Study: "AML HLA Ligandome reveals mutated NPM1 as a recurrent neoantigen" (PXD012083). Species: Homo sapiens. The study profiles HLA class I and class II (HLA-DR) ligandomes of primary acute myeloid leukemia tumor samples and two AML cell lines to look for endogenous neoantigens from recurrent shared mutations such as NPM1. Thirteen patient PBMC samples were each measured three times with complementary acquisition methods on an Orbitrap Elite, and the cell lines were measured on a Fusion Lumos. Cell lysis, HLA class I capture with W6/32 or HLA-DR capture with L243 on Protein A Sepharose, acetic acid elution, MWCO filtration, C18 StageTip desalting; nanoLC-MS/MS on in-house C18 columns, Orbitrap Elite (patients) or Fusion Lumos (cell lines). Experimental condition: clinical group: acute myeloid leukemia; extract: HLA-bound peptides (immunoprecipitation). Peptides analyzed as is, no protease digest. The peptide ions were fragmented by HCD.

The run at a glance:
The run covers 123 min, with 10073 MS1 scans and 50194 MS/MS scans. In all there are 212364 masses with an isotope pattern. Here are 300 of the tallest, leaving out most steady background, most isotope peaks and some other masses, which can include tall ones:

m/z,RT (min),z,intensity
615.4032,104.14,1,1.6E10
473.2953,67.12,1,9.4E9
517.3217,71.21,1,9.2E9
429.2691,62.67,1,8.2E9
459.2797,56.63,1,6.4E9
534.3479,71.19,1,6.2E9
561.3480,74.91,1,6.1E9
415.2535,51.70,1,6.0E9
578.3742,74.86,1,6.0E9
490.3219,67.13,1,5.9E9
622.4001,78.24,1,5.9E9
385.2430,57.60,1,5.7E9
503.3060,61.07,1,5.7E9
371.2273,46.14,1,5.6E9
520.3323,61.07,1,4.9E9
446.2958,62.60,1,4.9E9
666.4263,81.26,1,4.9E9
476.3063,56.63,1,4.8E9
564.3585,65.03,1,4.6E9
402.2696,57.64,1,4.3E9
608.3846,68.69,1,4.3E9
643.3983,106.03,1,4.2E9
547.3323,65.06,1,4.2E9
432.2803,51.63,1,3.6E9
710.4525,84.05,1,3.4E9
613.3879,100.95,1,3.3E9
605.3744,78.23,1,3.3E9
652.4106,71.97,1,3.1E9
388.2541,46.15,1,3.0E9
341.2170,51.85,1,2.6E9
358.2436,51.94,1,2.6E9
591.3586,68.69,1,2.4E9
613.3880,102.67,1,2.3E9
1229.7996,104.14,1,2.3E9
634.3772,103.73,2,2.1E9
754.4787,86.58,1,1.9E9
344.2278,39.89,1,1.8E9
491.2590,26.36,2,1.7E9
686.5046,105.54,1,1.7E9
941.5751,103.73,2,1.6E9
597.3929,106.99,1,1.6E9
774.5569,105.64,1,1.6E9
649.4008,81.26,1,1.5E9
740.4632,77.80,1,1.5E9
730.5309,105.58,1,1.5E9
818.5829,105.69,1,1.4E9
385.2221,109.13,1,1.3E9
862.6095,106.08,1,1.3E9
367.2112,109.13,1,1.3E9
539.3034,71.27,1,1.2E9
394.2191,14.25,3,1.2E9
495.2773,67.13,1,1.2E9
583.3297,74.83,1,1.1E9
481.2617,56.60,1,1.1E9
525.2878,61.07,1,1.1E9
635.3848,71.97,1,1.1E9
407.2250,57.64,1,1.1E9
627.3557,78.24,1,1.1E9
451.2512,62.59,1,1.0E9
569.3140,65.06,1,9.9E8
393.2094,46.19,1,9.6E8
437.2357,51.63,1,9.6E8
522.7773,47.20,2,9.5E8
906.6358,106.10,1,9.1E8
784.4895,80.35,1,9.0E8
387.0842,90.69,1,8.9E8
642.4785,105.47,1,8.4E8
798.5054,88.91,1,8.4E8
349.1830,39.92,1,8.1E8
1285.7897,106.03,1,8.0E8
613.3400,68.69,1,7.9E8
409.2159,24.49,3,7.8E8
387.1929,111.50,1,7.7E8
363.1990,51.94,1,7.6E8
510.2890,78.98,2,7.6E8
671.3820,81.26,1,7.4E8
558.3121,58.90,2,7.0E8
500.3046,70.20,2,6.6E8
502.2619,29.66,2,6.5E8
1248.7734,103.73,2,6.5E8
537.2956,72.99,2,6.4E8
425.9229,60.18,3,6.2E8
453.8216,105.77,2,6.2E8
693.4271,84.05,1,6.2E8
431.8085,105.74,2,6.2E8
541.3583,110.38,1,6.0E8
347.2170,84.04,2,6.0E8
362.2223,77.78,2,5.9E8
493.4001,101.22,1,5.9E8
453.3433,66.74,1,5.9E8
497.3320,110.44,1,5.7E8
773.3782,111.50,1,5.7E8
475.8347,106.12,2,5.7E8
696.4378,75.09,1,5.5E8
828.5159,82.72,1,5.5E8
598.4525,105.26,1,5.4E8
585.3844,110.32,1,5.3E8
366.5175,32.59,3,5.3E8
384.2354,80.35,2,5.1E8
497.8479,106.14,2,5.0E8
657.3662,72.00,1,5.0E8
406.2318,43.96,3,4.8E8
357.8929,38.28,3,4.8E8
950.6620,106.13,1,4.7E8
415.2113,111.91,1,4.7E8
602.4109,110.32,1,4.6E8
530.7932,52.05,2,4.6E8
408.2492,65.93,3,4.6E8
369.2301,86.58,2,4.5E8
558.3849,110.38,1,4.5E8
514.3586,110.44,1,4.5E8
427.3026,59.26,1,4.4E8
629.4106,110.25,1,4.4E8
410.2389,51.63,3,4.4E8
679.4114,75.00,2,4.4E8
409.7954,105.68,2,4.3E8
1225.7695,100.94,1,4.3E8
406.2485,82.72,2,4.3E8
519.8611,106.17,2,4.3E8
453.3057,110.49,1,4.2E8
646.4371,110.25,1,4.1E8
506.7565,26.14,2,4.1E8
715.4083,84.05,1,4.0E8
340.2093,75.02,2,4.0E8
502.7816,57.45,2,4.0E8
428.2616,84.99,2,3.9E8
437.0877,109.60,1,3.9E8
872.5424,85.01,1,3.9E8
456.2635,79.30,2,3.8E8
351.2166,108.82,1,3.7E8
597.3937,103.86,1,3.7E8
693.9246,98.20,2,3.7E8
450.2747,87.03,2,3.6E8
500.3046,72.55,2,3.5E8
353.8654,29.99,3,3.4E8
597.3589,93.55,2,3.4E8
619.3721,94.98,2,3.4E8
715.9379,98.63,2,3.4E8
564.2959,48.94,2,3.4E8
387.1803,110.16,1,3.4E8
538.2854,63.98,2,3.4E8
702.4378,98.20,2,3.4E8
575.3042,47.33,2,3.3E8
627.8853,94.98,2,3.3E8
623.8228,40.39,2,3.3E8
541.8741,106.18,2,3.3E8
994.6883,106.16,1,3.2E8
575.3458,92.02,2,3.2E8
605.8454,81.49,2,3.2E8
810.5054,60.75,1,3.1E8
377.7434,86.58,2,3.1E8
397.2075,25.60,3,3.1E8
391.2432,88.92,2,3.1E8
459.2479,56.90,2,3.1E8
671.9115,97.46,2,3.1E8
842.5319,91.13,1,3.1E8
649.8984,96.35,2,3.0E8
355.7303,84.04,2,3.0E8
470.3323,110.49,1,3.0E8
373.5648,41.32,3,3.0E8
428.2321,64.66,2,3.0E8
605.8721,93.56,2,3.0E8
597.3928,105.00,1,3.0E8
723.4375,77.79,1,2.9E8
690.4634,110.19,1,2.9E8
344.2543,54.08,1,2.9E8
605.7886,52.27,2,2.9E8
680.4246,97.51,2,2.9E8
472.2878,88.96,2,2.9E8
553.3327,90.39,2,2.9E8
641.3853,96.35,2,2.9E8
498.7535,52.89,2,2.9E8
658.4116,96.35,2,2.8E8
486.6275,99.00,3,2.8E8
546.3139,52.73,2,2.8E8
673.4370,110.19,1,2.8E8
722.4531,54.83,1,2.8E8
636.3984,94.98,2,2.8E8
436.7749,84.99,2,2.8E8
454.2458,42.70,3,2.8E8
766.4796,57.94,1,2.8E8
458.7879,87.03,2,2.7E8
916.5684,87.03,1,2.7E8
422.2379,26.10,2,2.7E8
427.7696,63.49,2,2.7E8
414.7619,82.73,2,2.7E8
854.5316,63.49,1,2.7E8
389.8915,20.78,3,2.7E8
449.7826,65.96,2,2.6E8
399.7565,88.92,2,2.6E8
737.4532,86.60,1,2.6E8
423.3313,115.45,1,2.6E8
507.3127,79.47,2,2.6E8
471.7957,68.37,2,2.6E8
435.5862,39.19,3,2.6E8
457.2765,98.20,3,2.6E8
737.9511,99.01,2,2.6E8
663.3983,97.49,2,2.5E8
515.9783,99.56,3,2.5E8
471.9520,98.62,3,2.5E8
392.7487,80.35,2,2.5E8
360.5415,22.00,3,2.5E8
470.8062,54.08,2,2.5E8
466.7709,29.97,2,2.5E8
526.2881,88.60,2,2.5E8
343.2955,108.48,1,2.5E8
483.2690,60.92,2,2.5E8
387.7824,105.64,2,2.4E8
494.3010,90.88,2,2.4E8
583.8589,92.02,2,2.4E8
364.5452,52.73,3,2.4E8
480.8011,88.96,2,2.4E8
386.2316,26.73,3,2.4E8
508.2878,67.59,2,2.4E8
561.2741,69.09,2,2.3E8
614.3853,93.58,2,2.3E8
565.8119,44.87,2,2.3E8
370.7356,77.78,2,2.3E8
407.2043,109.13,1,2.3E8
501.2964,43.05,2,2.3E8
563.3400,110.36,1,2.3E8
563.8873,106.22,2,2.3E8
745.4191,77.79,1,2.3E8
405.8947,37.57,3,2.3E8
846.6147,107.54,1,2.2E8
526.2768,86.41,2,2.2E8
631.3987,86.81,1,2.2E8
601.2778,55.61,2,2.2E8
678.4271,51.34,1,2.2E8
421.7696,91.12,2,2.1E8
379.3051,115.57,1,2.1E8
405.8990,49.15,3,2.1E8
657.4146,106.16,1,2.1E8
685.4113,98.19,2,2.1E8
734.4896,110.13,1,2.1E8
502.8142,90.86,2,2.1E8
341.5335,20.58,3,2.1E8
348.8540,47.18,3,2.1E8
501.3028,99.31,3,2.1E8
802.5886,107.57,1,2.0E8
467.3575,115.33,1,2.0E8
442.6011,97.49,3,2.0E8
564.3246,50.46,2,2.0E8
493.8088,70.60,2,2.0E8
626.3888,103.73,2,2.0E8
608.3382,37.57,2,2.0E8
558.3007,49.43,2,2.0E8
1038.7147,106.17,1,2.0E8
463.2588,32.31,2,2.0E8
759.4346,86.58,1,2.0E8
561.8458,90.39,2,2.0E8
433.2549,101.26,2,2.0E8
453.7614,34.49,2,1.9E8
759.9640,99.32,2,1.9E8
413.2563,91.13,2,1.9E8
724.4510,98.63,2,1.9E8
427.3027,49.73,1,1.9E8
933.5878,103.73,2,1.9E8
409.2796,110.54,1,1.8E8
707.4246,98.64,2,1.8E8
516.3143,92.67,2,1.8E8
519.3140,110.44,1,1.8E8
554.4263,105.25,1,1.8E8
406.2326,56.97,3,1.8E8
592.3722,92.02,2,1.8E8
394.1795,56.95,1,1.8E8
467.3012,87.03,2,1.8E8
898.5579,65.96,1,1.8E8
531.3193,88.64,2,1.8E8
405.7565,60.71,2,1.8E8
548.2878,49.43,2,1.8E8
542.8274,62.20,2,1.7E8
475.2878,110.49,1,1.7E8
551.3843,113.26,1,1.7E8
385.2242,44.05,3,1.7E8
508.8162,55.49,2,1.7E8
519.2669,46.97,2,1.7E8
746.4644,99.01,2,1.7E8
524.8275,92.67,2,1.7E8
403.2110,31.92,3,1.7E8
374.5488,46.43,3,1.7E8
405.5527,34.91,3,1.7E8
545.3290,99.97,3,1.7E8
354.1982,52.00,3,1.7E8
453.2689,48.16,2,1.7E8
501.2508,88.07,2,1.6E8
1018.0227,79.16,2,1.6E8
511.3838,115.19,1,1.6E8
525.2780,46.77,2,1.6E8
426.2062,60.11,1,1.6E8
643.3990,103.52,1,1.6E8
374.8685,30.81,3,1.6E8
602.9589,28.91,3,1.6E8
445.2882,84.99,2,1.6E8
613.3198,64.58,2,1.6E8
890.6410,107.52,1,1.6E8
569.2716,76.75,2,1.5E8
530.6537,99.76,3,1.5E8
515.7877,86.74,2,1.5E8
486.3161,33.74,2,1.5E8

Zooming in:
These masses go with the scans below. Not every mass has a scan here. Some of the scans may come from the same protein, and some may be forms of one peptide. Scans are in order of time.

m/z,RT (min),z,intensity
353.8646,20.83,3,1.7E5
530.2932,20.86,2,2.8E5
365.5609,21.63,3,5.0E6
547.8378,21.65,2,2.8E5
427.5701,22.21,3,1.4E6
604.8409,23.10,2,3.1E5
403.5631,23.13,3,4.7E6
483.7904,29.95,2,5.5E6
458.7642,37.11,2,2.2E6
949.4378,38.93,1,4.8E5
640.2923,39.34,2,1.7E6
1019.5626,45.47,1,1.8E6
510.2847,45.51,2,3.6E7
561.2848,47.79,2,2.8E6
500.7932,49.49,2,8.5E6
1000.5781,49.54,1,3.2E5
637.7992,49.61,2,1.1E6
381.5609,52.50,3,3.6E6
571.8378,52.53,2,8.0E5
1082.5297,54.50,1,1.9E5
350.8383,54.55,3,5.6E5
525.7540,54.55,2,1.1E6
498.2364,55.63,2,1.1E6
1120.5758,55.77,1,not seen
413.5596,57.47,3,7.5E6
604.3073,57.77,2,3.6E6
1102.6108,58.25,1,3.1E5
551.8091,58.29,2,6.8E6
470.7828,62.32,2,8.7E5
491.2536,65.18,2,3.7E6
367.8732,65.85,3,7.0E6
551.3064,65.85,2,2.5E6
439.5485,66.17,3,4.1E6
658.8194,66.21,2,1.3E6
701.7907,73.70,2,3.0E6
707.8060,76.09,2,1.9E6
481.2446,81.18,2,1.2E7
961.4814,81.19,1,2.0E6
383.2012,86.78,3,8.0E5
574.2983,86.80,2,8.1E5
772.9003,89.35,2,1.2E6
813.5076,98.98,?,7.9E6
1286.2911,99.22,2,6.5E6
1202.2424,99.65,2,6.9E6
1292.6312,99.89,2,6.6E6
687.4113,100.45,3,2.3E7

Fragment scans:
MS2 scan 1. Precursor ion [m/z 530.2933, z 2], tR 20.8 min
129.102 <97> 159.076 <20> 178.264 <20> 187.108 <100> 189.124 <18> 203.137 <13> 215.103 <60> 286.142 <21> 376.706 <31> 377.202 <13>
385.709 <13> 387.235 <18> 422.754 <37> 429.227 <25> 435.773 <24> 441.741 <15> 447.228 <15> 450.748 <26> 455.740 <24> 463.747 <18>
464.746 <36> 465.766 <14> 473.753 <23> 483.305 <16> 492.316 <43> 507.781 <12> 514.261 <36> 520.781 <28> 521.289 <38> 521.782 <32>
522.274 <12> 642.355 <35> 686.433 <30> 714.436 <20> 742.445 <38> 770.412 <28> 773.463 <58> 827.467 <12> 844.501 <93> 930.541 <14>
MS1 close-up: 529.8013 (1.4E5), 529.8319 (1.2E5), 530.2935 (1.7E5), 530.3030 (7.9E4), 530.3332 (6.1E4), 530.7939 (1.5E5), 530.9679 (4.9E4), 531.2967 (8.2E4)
Suggested sequence: ERVEKQSAL
How sure: secure, 99%
Source protein: SWI/SNF-related matrix-associated actin-dependent regulator of chromatin subfamily A member 2 (SMARCA2, P51531)
Ion assignments: 521.29 p-H2O 2+; 464.75 b8 2+; 514.26 b4; 642.36 b5; 521.78 p-NH3 2+; 376.71 b6-H2O 2+; 770.41 b6; 429.23 b7 2+; 455.74 b8-H2O 2+; 465.77 y8 2+; 930.54 y8; 385.71 b6 2+; 203.14 y2; 377.20 b6-NH3 2+

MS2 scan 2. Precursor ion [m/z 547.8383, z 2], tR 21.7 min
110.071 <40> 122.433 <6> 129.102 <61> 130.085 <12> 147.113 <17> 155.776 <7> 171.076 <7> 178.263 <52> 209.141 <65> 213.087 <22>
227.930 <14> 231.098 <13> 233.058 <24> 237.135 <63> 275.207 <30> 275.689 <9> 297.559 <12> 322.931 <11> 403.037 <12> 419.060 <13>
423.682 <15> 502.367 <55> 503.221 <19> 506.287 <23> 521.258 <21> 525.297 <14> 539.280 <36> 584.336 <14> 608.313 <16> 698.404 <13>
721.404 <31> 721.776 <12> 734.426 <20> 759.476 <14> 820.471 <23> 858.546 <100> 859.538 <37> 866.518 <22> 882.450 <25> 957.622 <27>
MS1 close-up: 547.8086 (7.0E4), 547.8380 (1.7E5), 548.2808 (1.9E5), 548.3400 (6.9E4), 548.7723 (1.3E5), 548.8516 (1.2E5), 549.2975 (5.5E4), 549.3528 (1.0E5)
Suggested sequence: HVVGTNIVKK
How sure: secure, 99%
Source protein: Nucleolar pre-ribosomal-associated protein 1 (URB1, O60287)
Ion assignments: 858.55 y8; 209.14 a2; 237.14 b2; 129.10 y1-H2O; 110.07 imm H; 721.40 b7; 275.21 y2; 957.62 y9; 820.47 b8; 147.11 y1; 608.31 b6; 759.48 y7; 130.09 y1-NH3

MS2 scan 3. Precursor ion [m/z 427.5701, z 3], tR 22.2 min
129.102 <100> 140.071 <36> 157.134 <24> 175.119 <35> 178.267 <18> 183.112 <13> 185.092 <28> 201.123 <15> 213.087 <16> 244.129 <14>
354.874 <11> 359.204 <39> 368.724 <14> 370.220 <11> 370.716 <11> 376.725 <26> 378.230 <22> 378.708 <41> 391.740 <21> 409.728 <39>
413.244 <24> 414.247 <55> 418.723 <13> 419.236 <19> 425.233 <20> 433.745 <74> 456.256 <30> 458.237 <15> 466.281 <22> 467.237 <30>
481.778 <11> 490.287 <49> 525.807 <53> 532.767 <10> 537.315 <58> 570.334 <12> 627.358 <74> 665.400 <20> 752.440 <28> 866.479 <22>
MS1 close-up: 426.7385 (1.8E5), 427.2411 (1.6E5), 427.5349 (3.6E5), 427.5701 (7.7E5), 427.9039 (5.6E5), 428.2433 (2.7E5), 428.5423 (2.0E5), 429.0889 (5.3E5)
Suggested sequence: ETALNSKAYKR
How sure: secure, 99%
Source protein: SWI/SNF-related matrix-associated actin-dependent regulator of chromatin subfamily A member 2 (SMARCA2, P51531)
Ion assignments: 433.75 y7 2+; 537.32 y4; 525.81 y9 2+; 490.29 y8 2+; 175.12 y1; 752.44 y6; 376.73 y6 2+; 466.28 y3; 866.48 y7; 425.23 y7-NH3 2+; 213.09 b2-H2O; 481.78 y8-NH3 2+

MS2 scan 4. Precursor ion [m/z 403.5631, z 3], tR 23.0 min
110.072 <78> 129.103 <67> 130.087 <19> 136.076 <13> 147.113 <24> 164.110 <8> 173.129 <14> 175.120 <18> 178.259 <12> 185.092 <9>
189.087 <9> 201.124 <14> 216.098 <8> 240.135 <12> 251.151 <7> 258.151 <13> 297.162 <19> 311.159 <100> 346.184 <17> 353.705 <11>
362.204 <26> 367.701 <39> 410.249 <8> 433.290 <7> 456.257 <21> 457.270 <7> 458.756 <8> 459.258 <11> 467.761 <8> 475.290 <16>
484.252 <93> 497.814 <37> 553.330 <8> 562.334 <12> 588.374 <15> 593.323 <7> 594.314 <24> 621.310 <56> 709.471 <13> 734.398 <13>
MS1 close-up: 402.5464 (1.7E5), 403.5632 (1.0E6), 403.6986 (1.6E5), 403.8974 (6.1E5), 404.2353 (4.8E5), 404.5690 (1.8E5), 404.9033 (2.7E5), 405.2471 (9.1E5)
Suggested sequence: RTPEHLISQK
How sure: secure, 99%
Source protein: Breast cancer type 2 susceptibility protein (BRCA2, P51587)
Ion assignments: 311.16 b5 2+; 484.25 b4; 110.07 imm H; 129.10 y1-H2O; 621.31 b5; 367.70 b6 2+; 362.20 y3; 147.11 y1; 456.26 a4; 130.09 y1-NH3; 475.29 y4; 588.37 y5; 201.12 internal IS; 173.13 internal IS-CO; 734.40 b6; 458.76 b8-H2O 2+; 467.76 b8 2+; 216.10 internal SQ; 251.15 internal HL

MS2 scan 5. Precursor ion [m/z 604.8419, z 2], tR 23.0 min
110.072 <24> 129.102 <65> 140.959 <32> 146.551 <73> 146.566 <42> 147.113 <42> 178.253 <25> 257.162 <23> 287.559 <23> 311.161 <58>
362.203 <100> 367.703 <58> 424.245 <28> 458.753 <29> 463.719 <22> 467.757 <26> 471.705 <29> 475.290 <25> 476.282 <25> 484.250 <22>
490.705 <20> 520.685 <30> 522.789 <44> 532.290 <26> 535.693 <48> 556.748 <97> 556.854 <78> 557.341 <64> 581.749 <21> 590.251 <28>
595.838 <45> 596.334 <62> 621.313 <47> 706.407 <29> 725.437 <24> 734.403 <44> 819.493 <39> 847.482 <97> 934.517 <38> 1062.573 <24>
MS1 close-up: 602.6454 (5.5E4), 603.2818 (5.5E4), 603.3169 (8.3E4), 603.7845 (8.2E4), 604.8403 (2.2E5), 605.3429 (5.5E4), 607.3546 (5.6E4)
Same neutral mass as scan 4, at another charge and at about the same time. The peaks in common include that scan's b5, b5 2+, b6, b6 2+, b8 2+, y1, y3 and y4.
Suggested sequence: RTPEHLISQK
How sure: secure, 99%
Source protein: Breast cancer type 2 susceptibility protein (BRCA2, P51587)
Ion assignments: 362.20 y3; 847.48 b7; 129.10 y1-H2O; 596.33 p-NH3 2+; 311.16 b5 2+; 367.70 b6 2+; 621.31 b5; 595.84 p-H2O 2+; 734.40 b6; 522.79 b9-H2O 2+; 147.11 y1; 819.49 a7; 934.52 b8; 458.75 b8-H2O 2+; 706.41 a6; 424.25 b7 2+; 467.76 b8 2+; 475.29 y4; 1062.57 b9; 725.44 y6; 110.07 imm H; 257.16 y2-H2O; 484.25 b4

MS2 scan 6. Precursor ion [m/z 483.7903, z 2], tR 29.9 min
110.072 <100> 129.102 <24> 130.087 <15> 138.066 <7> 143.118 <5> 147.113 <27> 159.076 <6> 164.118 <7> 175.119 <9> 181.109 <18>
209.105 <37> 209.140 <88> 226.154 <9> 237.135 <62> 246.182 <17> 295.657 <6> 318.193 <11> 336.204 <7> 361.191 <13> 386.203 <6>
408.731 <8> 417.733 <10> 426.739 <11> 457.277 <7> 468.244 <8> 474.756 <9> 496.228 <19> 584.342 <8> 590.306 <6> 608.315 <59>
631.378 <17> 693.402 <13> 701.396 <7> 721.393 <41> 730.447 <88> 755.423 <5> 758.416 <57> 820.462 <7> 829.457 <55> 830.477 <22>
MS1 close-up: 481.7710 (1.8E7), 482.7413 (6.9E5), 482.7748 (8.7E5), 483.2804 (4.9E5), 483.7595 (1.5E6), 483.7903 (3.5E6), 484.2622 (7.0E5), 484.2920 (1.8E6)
Compared with scan 2, the neutral mass is about 128.10 Da lighter. Recurring here: scan 2's b2, b6, b7, b8 and y1. Moved by the same mass: scan 2's y7 to 631.38 (y6 here), y8 to 730.45 (y7 here).
Suggested sequence: HVVGTNIVK
How sure: secure, 99%
Source protein: Nucleolar pre-ribosomal-associated protein 1 (URB1, O60287)
Ion assignments: 110.07 imm H; 730.45 y7; 209.14 a2; 237.14 b2; 608.32 b6; 721.39 b7; 147.11 y1; 129.10 y1-H2O; 631.38 y6; 246.18 y2; 130.09 y1-NH3; 693.40 a7; 318.19 b3-H2O; 336.20 b3; 820.46 b8; 295.66 b6-H2O 2+; 159.08 internal GT; 386.20 internal GTNI; 590.31 b6-H2O

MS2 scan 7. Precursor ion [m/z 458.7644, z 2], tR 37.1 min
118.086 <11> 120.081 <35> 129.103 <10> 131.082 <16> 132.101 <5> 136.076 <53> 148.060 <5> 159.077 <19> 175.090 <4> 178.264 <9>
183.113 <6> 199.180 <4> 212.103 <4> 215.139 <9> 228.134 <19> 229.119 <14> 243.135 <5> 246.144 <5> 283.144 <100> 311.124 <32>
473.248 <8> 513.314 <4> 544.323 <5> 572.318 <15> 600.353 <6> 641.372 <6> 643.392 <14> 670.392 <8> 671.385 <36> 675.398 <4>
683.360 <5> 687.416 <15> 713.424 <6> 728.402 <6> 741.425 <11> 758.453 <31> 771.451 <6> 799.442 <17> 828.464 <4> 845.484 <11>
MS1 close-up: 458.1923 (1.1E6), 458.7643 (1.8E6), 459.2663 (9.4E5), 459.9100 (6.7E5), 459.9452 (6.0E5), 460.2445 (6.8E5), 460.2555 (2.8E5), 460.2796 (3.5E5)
Suggested sequence: ASASRVVQV
How sure: secure, 99%
Source protein: Alpha-ketoglutarate dehydrogenase component 4 (KGD4, P82909)
Ion assignments: 671.39 b7; 758.45 y7; 159.08 b2; 228.13 y2-H2O; 799.44 b8; 131.08 a2; 687.42 y6; 572.32 b6; 229.12 y2-NH3; 643.39 a7; 741.43 y7-NH3; 118.09 y1; 845.48 y8; 473.25 b5; 670.39 y6-NH3; 771.45 a8; 544.32 a6; 246.14 y2; 828.46 y8-NH3; 212.10 b3-H2O

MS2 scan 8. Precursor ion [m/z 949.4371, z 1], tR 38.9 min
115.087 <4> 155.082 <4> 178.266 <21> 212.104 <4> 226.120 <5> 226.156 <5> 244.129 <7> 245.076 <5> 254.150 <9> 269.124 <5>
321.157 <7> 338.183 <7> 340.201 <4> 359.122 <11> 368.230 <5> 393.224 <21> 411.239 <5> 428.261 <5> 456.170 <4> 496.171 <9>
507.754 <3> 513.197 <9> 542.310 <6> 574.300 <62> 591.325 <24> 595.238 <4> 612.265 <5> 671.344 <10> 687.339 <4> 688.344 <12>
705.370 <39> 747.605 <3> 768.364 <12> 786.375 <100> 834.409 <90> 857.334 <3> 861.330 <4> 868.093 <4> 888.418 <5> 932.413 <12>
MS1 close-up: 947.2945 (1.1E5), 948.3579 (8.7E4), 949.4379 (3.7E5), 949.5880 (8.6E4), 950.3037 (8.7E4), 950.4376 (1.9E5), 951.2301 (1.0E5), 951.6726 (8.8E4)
Suggested sequence: DENPGVRY
How sure: secure, 99%
Source protein: Syntaxin-binding protein 3 (STXBP3, O00186)
Ion assignments: 834.41 y7; 574.30 y5-NH3; 705.37 y6; 591.33 y5; 768.36 b7; 932.41 p-NH3; 688.34 y6-NH3; 359.12 b3; 496.17 b5-NH3; 513.20 b5; 254.15 internal PGV; 338.18 y2; 245.08 b2; 269.12 internal NPG; 612.27 b6; 456.17 b4; 212.10 internal NP; 595.24 b6-NH3; 155.08 internal PG

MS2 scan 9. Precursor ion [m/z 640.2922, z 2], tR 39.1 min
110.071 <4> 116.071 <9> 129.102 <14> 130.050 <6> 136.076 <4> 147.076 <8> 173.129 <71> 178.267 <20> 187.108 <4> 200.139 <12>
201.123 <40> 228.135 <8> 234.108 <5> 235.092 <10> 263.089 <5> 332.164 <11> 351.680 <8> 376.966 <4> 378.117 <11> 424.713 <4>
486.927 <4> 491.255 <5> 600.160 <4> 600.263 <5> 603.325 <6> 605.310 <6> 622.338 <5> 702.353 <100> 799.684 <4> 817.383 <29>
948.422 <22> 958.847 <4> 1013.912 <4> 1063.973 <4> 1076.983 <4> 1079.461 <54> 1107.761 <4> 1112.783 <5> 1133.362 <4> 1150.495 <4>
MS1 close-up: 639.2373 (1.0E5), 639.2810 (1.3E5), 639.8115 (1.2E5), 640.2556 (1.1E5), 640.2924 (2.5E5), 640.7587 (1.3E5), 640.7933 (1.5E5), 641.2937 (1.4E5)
Suggested sequence: TVMMDPNSTQR
How sure: secure, 99%
Source protein: Exportin-5 (XPO5, Q9HAV4)
Ion assignments: 702.35 y6; 173.13 a2; 1079.46 y9; 201.12 b2; 817.38 y7; 948.42 y8; 332.16 b3; 378.12 internal MMD; 235.09 internal MM-CO; 351.68 y6 2+; 263.09 internal MM; 491.26 y4

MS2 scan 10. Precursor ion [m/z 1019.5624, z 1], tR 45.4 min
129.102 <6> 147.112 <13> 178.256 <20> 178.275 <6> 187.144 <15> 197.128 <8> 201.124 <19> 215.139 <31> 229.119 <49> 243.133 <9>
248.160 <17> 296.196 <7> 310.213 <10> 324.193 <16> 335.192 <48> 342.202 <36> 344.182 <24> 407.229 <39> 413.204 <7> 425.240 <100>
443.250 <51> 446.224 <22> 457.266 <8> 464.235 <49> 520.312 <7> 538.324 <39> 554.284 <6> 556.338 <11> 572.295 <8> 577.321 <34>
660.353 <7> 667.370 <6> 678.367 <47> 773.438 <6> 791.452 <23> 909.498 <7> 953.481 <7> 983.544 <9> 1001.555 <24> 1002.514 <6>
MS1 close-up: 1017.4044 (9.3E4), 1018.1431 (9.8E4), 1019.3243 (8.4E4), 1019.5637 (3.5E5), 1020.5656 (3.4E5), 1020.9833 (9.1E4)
Suggested sequence: EVITIESTK
How sure: secure, 99%
Source protein: Gamma-parvin (PARVG, Q9HBI0)
Ion assignments: 425.24 b4-H2O; 443.25 b4; 229.12 b2; 464.24 y4; 335.19 y3; 678.37 y6; 538.32 b5-H2O; 342.20 b3; 577.32 y5; 215.14 internal IT; 344.18 internal TIE; 1001.56 p-H2O; 791.45 y7; 446.22 y4-H2O; 201.12 a2; 248.16 y2; 187.14 internal IT-CO; 147.11 y1; 556.34 b5; 243.13 internal IE; 457.27 internal ITIE; 197.13 internal IT-H2O; 660.35 y6-H2O; 667.37 b6-H2O; 773.44 y7-H2O; 129.10 y1-H2O

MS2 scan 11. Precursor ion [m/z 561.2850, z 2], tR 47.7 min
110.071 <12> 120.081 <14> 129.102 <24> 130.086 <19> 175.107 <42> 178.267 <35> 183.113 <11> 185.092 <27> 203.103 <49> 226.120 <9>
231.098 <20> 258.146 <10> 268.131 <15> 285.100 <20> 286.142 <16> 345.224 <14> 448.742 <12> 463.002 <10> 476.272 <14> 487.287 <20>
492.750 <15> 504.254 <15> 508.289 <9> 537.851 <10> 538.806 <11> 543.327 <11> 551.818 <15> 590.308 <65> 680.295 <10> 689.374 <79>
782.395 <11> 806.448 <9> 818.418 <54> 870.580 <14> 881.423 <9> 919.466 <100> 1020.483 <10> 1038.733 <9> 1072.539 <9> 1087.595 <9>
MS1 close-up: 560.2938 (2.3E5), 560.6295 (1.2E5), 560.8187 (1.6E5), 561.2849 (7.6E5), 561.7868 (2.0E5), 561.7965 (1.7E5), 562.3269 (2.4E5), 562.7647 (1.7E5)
Suggested sequence: TTTEVNMARV
How sure: secure, 99%
Source protein: Prefoldin subunit 3 (VBP1, P61758)
Ion assignments: 919.47 y8; 689.37 y6; 590.31 y5; 818.42 y7; 203.10 b2; 175.11 a2; 185.09 b2-H2O; 231.10 internal TE; 286.14 b3-H2O; 345.22 y3

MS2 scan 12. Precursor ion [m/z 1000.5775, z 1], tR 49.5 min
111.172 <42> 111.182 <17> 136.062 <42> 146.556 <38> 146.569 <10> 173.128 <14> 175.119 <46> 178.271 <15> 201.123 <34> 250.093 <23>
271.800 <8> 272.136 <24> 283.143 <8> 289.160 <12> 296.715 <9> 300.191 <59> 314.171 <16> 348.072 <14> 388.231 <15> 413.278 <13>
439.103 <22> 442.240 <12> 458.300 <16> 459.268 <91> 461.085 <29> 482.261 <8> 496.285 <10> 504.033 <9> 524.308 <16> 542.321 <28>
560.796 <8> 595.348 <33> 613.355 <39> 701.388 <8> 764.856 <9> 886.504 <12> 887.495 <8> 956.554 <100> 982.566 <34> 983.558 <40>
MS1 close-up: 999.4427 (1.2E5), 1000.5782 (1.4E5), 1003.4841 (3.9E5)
Suggested sequence: TVVLEAVNR
How sure: secure, 99%
Source protein: Gamma-parvin (PARVG, Q9HBI0)
Ion assignments: 459.27 y4; 300.19 b3; 175.12 y1; 983.56 p-NH3; 613.36 b6; 982.57 p-H2O; 201.12 b2; 595.35 b6-H2O; 542.32 b5; 314.17 internal LEA; 524.31 b5-H2O; 388.23 y3; 173.13 a2; 413.28 b4; 289.16 y2; 442.24 y4-NH3; 701.39 y6

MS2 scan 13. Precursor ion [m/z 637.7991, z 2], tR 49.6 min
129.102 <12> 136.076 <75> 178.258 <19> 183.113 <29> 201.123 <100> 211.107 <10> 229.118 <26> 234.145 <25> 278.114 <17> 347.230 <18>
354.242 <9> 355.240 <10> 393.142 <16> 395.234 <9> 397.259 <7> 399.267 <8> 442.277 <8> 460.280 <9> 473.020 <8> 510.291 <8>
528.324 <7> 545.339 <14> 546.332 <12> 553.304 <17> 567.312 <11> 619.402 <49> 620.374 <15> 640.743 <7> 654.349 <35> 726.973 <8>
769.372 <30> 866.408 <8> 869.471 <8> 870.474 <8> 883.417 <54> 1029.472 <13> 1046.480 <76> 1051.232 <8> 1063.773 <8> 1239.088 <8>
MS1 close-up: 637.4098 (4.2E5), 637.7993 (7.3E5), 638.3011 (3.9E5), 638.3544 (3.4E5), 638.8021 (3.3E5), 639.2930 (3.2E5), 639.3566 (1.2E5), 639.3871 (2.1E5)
Suggested sequence: EVYNDSGYLSK
How sure: secure, 99%
Source protein: Breast cancer type 2 susceptibility protein (BRCA2, P51587)
Ion assignments: 201.12 a2; 1046.48 y9; 136.08 imm Y; 883.42 y8; 654.35 y6; 769.37 y7; 229.12 b2; 234.15 y2; 347.23 y3; 278.11 internal YN; 393.14 internal YND; 129.10 y1-H2O; 567.31 y5; 211.11 b2-H2O; 510.29 y4

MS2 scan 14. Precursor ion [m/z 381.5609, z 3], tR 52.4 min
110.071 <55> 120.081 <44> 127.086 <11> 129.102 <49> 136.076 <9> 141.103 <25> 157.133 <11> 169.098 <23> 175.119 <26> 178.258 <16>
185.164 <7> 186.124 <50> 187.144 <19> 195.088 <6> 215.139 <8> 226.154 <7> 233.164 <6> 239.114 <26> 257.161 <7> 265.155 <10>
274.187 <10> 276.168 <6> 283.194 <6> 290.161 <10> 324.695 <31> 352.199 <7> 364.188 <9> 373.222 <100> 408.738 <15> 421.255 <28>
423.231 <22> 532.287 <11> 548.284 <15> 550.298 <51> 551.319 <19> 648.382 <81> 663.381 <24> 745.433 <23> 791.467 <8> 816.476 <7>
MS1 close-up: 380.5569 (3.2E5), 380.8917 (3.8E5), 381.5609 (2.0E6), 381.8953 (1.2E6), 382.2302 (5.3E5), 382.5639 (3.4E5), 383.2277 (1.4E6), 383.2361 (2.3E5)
Suggested sequence: NVIAPPKFTR
How sure: secure, 99%
Source protein: Cytoplasmic polyadenylation element-binding protein 2 (CPEB2, Q7Z5Q1)
Ion assignments: 373.22 y6 2+; 648.38 y5; 186.12 a2; 120.08 imm F; 324.70 y5 2+; 175.12 y1; 141.10 internal AP-CO; 169.10 internal AP; 745.43 y6; 423.23 y3; 551.32 y4; 408.74 y7 2+; 816.48 y7; 226.15 internal PK; 276.17 y2

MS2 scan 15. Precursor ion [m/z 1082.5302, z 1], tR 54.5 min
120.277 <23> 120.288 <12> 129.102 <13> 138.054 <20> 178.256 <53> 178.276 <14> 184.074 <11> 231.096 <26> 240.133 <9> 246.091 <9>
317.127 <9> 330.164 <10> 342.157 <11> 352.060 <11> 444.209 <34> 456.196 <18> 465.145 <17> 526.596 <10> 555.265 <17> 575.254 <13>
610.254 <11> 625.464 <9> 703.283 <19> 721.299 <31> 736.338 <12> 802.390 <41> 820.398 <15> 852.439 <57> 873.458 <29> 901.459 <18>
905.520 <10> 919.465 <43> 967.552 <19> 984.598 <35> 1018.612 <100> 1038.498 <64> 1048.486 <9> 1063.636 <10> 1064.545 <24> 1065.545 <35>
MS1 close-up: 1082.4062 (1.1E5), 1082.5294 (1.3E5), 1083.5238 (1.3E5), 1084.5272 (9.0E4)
Suggested sequence: TEVNMARVY
How sure: secure, 99%
Source protein: Prefoldin subunit 3 (VBP1, P61758)
Ion assignments: 852.44 y7; 802.39 b7; 444.21 b4; 873.46 a8; 231.10 b2; 901.46 b8; 575.25 b5; 736.34 y6-NH3; 330.16 b3; 317.13 internal NMA

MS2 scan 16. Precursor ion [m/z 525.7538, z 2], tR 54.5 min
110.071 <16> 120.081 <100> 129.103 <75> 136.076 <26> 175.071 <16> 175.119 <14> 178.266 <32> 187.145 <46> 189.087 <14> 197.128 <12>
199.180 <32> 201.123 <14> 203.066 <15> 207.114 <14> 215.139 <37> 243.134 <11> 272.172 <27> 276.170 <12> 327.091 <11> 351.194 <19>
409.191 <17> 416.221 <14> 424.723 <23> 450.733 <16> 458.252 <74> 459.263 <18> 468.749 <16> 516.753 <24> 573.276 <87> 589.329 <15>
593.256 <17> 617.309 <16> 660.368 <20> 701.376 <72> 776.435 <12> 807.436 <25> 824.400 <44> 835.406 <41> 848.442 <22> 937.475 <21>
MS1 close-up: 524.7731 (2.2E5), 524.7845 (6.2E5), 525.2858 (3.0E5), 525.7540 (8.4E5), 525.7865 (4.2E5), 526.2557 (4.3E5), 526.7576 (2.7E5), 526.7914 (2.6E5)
Suggested sequence: DSFKDWPR
How sure: secure, 99%
Source protein: Baculoviral IAP repeat-containing protein 1 (NAIP, Q13075)
Ion assignments: 120.08 imm F; 573.28 y4; 458.25 y3; 701.38 y5; 272.17 y2; 516.75 p-H2O 2+; 424.72 y6 2+; 848.44 y6; 351.19 y5 2+; 593.26 b5; 175.07 a2; 203.07 b2; 175.12 y1; 276.17 internal FK

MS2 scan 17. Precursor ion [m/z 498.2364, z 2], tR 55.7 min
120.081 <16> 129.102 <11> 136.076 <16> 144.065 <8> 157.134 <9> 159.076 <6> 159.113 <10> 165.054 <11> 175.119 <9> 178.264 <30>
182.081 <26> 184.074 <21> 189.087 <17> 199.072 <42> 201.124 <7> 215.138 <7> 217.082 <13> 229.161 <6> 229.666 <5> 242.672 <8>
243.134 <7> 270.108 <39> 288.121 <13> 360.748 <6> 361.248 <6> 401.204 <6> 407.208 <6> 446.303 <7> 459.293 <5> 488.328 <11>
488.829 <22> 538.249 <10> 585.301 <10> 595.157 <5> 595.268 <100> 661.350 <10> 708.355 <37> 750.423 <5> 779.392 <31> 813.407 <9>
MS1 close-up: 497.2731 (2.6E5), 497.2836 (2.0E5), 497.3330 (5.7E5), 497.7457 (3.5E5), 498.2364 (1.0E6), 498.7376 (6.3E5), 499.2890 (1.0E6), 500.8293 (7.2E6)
Suggested sequence: DTAIGMMTR
How sure: secure, 99%
Source protein: Protein VAC14 homolog (VAC14, Q08AM6)
Ion assignments: 595.27 y5; 199.07 b2-H2O; 270.11 b3-H2O; 708.36 y6; 779.39 y7; 189.09 a2; 288.12 b3; 217.08 b2; 538.25 y4; 175.12 y1; 401.20 b4; 407.21 y3

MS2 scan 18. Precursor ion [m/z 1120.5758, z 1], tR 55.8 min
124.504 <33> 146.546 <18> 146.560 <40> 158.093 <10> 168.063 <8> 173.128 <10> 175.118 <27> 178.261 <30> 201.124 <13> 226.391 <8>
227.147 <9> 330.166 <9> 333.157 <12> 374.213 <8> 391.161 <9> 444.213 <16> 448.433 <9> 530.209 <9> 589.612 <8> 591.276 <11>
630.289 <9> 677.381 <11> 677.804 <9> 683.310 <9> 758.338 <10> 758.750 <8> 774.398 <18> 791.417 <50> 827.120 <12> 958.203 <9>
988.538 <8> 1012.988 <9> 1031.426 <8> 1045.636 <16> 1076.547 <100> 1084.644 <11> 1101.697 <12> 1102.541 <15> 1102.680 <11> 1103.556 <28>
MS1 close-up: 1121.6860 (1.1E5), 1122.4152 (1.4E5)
Suggested sequence: TVENFGQLGR
How sure: secure, 99%
Source protein: Nucleolar pre-ribosomal-associated protein 1 (URB1, O60287)
Ion assignments: 791.42 y7; 1103.56 p-NH3; 175.12 y1; 774.40 y7-NH3; 444.21 b4; 201.12 b2; 333.16 internal FGQ; 677.38 y6; 591.28 b5; 173.13 a2; 758.34 b7-H2O; 391.16 internal ENF; 630.29 b6-H2O; 330.17 b3

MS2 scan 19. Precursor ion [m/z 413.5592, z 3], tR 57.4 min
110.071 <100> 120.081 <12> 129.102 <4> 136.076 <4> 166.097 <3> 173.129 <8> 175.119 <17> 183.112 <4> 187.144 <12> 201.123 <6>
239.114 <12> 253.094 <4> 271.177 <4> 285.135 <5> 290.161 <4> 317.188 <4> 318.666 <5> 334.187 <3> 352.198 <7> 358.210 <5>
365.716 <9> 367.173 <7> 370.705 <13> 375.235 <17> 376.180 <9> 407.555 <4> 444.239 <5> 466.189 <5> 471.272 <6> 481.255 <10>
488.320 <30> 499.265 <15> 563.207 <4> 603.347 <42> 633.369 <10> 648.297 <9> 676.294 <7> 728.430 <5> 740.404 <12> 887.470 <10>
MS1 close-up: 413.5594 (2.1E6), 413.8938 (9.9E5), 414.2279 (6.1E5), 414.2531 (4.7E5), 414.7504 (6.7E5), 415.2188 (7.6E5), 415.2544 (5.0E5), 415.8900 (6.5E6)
Suggested sequence: HTIFHDISLR
How sure: secure, 99%
Source protein: Small ribosomal subunit protein uS5m (MRPS5, P82675)
Ion assignments: 110.07 imm H; 603.35 y5; 488.32 y4; 375.24 y3; 175.12 y1; 499.27 b4; 370.71 y6 2+; 239.11 b2; 740.40 y6; 120.08 imm F; 481.26 b4-H2O; 887.47 y7; 376.18 b6 2+; 173.13 internal IS-CO; 367.17 b6-H2O 2+; 352.20 b3; 201.12 internal IS; 471.27 a4; 358.21 y3-NH3; 318.67 b5 2+; 285.14 internal FH; 444.24 y7 2+; 253.09 internal HD; 271.18 y2-NH3; 183.11 internal IS-H2O; 407.56 p-H2O 3+; 334.19 b3-H2O

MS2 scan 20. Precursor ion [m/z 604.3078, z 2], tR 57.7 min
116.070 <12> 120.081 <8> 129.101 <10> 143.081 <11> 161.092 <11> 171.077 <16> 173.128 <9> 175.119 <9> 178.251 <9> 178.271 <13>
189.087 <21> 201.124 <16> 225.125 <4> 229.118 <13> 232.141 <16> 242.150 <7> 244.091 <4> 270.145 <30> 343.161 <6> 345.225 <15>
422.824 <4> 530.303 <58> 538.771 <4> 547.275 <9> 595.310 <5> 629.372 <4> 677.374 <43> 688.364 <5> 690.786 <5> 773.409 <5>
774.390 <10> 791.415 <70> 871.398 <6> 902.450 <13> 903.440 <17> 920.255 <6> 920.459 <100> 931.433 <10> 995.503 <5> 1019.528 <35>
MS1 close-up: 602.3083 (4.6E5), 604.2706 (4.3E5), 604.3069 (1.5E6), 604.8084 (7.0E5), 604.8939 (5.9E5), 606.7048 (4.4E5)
Relative to scan 18, the neutral mass is about 87.03 Da heavier. Recurring here: that scan's y1, y6 and y7.
Suggested sequence: STVENFGQLGR
How sure: secure, 99%
Source protein: Nucleolar pre-ribosomal-associated protein 1 (URB1, O60287)
Ion assignments: 920.46 y8; 791.42 y7; 530.30 y5; 677.37 y6; 1019.53 y9; 270.15 b3-H2O; 189.09 b2; 903.44 y8-NH3; 171.08 b2-H2O; 232.14 y2; 201.12 internal TV; 345.23 y3; 902.45 y8-H2O; 229.12 internal VE; 161.09 a2; 774.39 y7-NH3; 175.12 y1; 173.13 internal TV-CO; 120.08 imm F; 242.15 internal QL; 343.16 internal VEN; 244.09 internal EN

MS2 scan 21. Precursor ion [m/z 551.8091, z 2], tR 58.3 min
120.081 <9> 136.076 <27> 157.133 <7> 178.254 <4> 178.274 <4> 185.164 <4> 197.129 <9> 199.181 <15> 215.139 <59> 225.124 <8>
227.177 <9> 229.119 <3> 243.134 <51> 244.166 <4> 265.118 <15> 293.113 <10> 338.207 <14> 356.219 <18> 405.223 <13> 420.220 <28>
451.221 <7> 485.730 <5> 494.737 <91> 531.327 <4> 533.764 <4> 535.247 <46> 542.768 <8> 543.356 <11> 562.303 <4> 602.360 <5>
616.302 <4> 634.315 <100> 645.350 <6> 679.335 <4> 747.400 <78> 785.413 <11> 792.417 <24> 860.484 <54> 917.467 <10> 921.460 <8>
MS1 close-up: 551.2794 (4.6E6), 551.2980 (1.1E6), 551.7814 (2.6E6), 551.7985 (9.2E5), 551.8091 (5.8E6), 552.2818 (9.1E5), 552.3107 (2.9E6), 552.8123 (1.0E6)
Suggested sequence: EIIIVDTSGR
How sure: secure, 99%
Source protein: Signal recognition particle subunit SRP54 (SRP54, P61011)
Ion assignments: 634.32 y6; 747.40 y7; 215.14 a2; 860.48 y8; 243.13 b2; 535.25 y5; 420.22 y4; 356.22 b3; 199.18 internal II-CO; 338.21 b3-H2O; 227.18 internal II; 225.12 b2-H2O; 616.30 y6-H2O

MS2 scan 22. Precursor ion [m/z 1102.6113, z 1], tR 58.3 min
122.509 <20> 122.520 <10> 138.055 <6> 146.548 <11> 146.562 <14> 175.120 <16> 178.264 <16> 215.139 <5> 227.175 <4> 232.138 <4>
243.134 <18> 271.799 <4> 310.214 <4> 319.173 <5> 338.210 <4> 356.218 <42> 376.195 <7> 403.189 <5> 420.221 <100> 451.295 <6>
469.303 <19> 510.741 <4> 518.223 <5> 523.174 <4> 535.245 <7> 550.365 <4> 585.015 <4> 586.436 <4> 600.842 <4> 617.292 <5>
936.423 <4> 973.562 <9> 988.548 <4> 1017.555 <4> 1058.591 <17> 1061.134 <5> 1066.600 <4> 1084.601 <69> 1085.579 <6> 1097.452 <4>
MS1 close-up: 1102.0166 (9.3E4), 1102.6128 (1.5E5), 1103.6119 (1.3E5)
The same neutral mass as scan 21, at another charge and at about the same time. Shared peaks include that scan's b2, b3, y4 and y5.
Suggested sequence: EIIIVDTSGR
How sure: secure, 99%
Source protein: Signal recognition particle subunit SRP54 (SRP54, P61011)
Ion assignments: 420.22 y4; 1084.60 p-H2O; 356.22 b3; 469.30 b4; 243.13 b2; 175.12 y1; 973.56 y9; 535.25 y5; 1085.58 p-NH3; 319.17 y3; 617.29 y6-NH3; 518.22 y5-NH3; 215.14 a2; 227.18 internal II; 550.37 b5-H2O; 232.14 y2

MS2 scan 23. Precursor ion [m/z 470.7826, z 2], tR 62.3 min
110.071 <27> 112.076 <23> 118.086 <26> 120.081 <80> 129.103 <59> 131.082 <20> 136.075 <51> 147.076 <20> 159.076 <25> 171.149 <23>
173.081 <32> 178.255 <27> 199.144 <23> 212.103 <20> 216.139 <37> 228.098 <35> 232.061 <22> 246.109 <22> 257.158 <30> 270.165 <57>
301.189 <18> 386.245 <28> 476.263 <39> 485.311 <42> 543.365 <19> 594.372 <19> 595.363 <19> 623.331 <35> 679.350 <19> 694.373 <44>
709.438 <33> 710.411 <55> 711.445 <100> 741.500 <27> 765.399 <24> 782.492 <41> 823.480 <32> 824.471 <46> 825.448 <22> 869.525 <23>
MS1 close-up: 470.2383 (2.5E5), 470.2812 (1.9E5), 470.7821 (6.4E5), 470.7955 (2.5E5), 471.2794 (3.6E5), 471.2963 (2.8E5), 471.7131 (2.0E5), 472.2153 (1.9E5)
Suggested sequence: ASAPRILNV
How sure: secure, 99%
Source protein: MAP6 domain-containing protein 1 (MAP6D1, Q9H9H5)
Ion assignments: 711.45 y6; 782.49 y7; 709.44 b7; 823.48 b8; 118.09 y1; 159.08 b2; 869.53 y8; 131.08 a2; 212.10 b3-H2O; 594.37 internal PRILN

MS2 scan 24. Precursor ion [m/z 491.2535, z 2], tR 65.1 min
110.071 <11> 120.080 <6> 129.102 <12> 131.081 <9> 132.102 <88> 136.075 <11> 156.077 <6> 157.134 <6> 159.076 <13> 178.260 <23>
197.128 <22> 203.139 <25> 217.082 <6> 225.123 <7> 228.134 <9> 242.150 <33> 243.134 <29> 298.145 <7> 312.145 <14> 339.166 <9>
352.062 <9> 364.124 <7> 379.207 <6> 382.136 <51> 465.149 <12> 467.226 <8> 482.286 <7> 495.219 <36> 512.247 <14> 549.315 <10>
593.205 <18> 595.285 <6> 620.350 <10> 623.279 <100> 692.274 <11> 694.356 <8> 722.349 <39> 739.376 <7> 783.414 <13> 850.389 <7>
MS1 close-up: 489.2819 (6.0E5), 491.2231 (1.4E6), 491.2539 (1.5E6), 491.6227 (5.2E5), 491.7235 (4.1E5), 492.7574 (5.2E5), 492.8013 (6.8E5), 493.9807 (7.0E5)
Suggested sequence: DEHIQVQL
How sure: probable, 90%
Source protein: Nucleolar pre-ribosomal-associated protein 1 (URB1, O60287)
Ion assignments: 623.28 b5; 132.10 y1; 382.14 b3; 722.35 b6; 495.22 b4; 242.15 y2-H2O; 243.13 y2-NH3; 312.15 b5 2+; 110.07 imm H; 228.13 internal QV; 467.23 a4; 694.36 a6; 364.12 b3-H2O; 379.21 internal HIQ; 217.08 a2; 595.29 a5

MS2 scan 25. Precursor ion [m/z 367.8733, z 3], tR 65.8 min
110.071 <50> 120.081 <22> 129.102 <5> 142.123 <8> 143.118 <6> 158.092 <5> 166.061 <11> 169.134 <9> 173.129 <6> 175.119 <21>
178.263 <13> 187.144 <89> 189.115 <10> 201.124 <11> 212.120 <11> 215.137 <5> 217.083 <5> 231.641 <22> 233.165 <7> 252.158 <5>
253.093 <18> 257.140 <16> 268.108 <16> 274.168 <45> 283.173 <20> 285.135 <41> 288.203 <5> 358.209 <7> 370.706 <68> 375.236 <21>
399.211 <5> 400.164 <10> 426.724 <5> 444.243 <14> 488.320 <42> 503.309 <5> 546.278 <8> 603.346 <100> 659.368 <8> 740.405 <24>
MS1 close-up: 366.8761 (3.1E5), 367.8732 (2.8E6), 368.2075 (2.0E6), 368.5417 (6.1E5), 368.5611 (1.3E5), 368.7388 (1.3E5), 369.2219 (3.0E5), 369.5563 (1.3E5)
Relative to scan 19, this peptide measures about 137.06 Da lighter. Recurring here: that scan's y1, y3, y4, y5, y6, y6 2+ and y7 2+. Shifted by that mass: scan 19's b3 to 215.14 (b2 here).
Suggested sequence: TIFHDISLR
How sure: secure, 99%
Source protein: Small ribosomal subunit protein uS5m (MRPS5, P82675)
Ion assignments: 603.35 y5; 187.14 a2; 370.71 y6 2+; 110.07 imm H; 488.32 y4; 285.14 internal FH; 740.41 y6; 120.08 imm F; 175.12 y1; 375.24 y3; 253.09 internal HD; 257.14 internal FH-CO; 444.24 y7 2+; 201.12 internal IS; 400.16 internal FHD; 358.21 y3-NH3; 173.13 internal IS-CO; 215.14 b2; 158.09 y1-NH3; 288.20 y2

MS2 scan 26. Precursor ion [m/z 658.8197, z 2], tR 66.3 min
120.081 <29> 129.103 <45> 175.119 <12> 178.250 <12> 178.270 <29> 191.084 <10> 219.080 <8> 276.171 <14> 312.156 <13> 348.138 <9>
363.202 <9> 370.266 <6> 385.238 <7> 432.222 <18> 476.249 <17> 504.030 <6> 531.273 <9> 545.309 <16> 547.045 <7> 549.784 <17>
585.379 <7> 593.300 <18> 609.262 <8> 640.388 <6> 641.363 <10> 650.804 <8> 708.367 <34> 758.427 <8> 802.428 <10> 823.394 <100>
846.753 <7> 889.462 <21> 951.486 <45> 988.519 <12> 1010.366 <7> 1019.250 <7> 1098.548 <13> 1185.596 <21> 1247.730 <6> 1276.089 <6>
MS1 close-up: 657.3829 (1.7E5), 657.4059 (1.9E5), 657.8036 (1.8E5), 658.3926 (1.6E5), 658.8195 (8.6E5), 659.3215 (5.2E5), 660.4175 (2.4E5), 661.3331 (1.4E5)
Suggested sequence: MSFKDYIQER
How sure: secure, 99%
Source protein: Protein C-ets-2 (ETS2, P15036)
Ion assignments: 823.39 y6; 951.49 y7; 708.37 y5; 120.08 imm F; 1185.60 y9; 593.30 y9 2+; 432.22 y3; 476.25 y7 2+; 549.78 y8 2+; 545.31 y4; 276.17 internal FK; 1098.55 y8; 175.12 y1; 191.08 a2; 348.14 b3-H2O; 363.20 internal SFK; 219.08 b2; 609.26 b5

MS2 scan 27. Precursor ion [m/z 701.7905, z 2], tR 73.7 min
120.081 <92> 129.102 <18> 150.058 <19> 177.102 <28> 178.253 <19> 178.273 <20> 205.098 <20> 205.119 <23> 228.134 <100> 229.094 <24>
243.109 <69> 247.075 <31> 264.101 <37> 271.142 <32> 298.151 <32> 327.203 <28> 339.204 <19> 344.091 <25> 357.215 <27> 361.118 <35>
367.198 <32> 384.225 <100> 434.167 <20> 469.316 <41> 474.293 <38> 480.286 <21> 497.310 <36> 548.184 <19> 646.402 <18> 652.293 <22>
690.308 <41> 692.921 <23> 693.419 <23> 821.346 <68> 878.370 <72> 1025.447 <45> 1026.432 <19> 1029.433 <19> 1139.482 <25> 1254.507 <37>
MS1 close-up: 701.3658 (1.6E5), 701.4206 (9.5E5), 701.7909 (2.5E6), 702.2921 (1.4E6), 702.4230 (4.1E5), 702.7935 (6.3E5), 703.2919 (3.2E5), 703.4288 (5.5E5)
Suggested sequence: AGNMKGMMGFNNM
How sure: secure, 99%
Source protein: Signal recognition particle subunit SRP54 (SRP54, P61011)
Ion assignments: 120.08 imm F; 878.37 b9; 243.11 b3; 821.35 b8; 1025.45 b10; 690.31 b7; 264.10 y2; 361.12 y3-NH3; 247.08 y2-NH3; 1139.48 b11; 1029.43 y9; 150.06 y1

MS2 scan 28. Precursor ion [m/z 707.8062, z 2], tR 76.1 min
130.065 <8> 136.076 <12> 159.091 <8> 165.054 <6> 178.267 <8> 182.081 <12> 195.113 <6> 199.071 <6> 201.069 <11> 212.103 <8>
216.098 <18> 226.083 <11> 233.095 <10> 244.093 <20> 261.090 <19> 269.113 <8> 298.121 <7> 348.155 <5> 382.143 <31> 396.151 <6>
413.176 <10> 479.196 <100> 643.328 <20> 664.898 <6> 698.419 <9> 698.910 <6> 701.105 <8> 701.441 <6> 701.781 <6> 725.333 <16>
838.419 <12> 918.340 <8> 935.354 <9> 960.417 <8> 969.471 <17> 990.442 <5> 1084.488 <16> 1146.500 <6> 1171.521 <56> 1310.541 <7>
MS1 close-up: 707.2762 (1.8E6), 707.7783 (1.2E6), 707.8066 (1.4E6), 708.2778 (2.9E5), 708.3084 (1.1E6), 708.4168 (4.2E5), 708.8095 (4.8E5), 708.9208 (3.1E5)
Suggested sequence: NESDMIRNWSY
How sure: secure, 99%
Source protein: Syntaxin-binding protein 3 (STXBP3, O00186)
Ion assignments: 1171.52 y9; 244.09 b2; 216.10 a2; 725.33 y5; 1084.49 y8; 182.08 y1; 136.08 imm Y; 838.42 y6; 226.08 b2-H2O; 960.42 b8; 269.11 y2; 159.09 imm W; 1146.50 b9

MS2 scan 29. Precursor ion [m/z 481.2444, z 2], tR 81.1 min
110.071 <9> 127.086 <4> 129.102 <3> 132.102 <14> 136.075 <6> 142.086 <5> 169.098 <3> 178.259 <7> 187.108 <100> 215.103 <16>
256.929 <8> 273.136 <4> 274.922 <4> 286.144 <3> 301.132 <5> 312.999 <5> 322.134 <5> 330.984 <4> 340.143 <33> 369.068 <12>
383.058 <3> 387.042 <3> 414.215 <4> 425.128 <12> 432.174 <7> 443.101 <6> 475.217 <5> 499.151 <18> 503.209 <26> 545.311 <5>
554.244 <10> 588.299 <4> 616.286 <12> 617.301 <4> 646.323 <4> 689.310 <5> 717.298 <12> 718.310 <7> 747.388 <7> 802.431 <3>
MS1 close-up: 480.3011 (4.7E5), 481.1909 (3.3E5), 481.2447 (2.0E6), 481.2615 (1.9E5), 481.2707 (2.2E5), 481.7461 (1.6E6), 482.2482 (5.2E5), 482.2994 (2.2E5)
Suggested sequence: DVAMHYIL
How sure: secure, 99%
Source protein: Exportin-5 (XPO5, Q9HAV4)
Ion assignments: 187.11 a2; 340.14 internal AMH; 503.21 internal AMHY; 215.10 b2; 132.10 y1; 717.30 b6; 554.24 b5; 110.07 imm H; 747.39 y6; 432.17 internal MHY; 136.08 imm Y; 301.13 internal HY; 545.31 y4; 689.31 a6; 273.14 internal HY-CO; 414.22 internal HYI; 286.14 b3

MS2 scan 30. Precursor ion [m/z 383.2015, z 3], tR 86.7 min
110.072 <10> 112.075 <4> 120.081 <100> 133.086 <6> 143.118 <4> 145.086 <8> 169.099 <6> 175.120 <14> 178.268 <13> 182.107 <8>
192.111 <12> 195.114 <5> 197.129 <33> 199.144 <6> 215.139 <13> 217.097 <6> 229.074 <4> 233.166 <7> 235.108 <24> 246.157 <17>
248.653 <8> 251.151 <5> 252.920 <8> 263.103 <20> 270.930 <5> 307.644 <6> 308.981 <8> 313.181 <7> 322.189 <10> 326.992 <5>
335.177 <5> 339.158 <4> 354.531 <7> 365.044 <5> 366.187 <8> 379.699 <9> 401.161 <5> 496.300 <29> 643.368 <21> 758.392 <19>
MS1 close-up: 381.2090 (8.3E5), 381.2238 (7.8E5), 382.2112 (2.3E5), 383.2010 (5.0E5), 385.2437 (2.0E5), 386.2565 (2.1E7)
Suggested sequence: ELFDFLHAR
How sure: secure, 99%
Source protein: Cytochrome b-c1 complex subunit 6, mitochondrial (UQCRH, P07919)
Ion assignments: 120.08 imm F; 496.30 y4; 235.11 internal FD-CO; 643.37 y5; 263.10 internal FD; 758.39 y6; 246.16 y2; 175.12 y1; 215.14 a2; 192.11 y3 2+; 322.19 y5 2+; 110.07 imm H; 379.70 y6 2+; 366.19 y3-NH3; 248.65 y4 2+; 251.15 internal LH

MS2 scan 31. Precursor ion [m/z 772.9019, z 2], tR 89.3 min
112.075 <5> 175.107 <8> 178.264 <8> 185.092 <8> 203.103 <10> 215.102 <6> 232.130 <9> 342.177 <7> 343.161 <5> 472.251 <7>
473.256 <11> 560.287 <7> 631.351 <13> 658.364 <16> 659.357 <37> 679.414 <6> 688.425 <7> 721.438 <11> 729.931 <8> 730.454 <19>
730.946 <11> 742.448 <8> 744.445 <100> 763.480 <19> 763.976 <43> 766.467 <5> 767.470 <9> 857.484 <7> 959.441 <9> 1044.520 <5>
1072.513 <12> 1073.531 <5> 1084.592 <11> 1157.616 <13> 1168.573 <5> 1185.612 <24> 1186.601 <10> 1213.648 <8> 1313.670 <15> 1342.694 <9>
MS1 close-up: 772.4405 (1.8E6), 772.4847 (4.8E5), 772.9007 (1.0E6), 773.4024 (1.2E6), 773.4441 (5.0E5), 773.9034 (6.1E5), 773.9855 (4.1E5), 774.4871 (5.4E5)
Suggested sequence: TTEENLDRLIQNV
How sure: secure, 99%
Source protein: Syntaxin-binding protein 3 (STXBP3, O00186)
Ion assignments: 1185.61 b10; 1313.67 b11; 1157.62 a10; 1072.51 b9; 1084.59 y9; 203.10 b2; 959.44 b8; 1342.69 y11; 232.13 y2; 742.45 y6; 1213.65 y10; 185.09 b2-H2O; 175.11 a2; 342.18 y3-H2O; 857.48 y7; 215.10 y2-NH3; 1168.57 b10-NH3; 343.16 y3-NH3

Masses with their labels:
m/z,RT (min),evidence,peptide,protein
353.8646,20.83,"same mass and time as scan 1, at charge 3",ERVEKQSAL,SMARCA2
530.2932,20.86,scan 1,ERVEKQSAL,SMARCA2
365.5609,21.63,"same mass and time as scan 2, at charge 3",HVVGTNIVKK,URB1
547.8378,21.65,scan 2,HVVGTNIVKK,URB1
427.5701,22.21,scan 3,ETALNSKAYKR,SMARCA2
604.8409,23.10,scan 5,RTPEHLISQK,BRCA2
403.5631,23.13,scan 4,RTPEHLISQK,BRCA2
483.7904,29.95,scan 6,HVVGTNIVK,URB1
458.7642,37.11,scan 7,ASASRVVQV,KGD4
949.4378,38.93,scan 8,DENPGVRY,STXBP3
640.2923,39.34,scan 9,TVMMDPNSTQR,XPO5
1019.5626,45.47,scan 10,EVITIESTK,PARVG
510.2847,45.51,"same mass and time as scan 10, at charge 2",EVITIESTK,PARVG
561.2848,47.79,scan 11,TTTEVNMARV,VBP1
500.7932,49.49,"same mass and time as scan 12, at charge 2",TVVLEAVNR,PARVG
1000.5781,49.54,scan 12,TVVLEAVNR,PARVG
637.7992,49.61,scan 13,EVYNDSGYLSK,BRCA2
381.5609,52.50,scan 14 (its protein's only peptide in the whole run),NVIAPPKFTR,CPEB2 (rests on one peptide)
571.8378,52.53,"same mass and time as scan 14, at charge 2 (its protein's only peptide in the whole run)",NVIAPPKFTR,CPEB2 (rests on one peptide)
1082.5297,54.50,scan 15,TEVNMARVY,VBP1
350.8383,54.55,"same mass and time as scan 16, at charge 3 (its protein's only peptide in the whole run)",DSFKDWPR,NAIP (rests on one peptide)
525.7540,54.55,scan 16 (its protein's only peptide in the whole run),DSFKDWPR,NAIP (rests on one peptide)
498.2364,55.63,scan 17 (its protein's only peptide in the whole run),DTAIGMMTR,VAC14 (rests on one peptide)
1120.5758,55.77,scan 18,TVENFGQLGR,URB1
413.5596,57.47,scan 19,HTIFHDISLR,MRPS5
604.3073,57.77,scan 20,STVENFGQLGR,URB1
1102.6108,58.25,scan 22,EIIIVDTSGR,SRP54
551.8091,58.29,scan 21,EIIIVDTSGR,SRP54
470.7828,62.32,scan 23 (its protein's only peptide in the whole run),ASAPRILNV,MAP6D1 (rests on one peptide)
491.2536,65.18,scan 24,DEHIQVQL,URB1
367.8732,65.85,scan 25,TIFHDISLR,MRPS5
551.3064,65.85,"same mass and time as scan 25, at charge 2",TIFHDISLR,MRPS5
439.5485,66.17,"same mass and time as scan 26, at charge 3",MSFKDYIQER,ETS2
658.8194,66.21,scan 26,MSFKDYIQER,ETS2
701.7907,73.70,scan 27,AGNMKGMMGFNNM,SRP54
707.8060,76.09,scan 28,NESDMIRNWSY,STXBP3
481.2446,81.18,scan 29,DVAMHYIL,XPO5
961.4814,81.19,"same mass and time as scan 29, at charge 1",DVAMHYIL,XPO5
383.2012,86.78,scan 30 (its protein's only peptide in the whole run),ELFDFLHAR,UQCRH (rests on one peptide)
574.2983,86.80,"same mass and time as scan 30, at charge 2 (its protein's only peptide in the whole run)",ELFDFLHAR,UQCRH (rests on one peptide)
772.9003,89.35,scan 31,TTEENLDRLIQNV,STXBP3
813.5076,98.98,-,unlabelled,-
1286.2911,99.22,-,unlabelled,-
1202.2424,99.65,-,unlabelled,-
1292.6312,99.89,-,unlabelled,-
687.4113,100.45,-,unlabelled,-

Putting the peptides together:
- Scans 1 and 3: 2 peptides of SWI/SNF-related matrix-associated actin-dependent regulator of chromatin subfamily A member 2 (SMARCA2, P51531). These scans cover residues 407-417 and 710-718 of its 1590 residues.
- Scans 2, 6, 18, 20 and 24: 5 peptides of Nucleolar pre-ribosomal-associated protein 1 (URB1, O60287). These scans cover residues 117-126, 905-912 and 937-947 of its 2271 residues.
- Scans 4, 5 and 13: 2 peptides of Breast cancer type 2 susceptibility protein (BRCA2, P51587). These scans cover residues 1755-1765 and 2034-2043 of its 3418 residues.
- Scans 8, 28 and 31: 3 peptides of Syntaxin-binding protein 3 (STXBP3, O00186). These scans cover residues 189-196, 418-430 and 434-444 of its 592 residues.
- Scans 9 and 29: 2 peptides of Exportin-5 (XPO5, Q9HAV4). These scans cover residues 18-28 and 293-300 of its 1204 residues.
- Scans 10 and 12: 2 peptides of Gamma-parvin (PARVG, Q9HBI0). These scans cover residues 107-115 and 163-171 of its 331 residues.
- Scans 11 and 15: 2 peptides of Prefoldin subunit 3 (VBP1, P61758). These scans cover residues 170-180 of its 197 residues.
- Scans 19 and 25: 2 peptides of Small ribosomal subunit protein uS5m (MRPS5, P82675). These scans cover residues 288-297 of its 430 residues.
- Scans 21, 22 and 27: 2 peptides of Signal recognition particle subunit SRP54 (SRP54, P61011). These scans cover residues 185-194 and 492-504 of its 504 residues.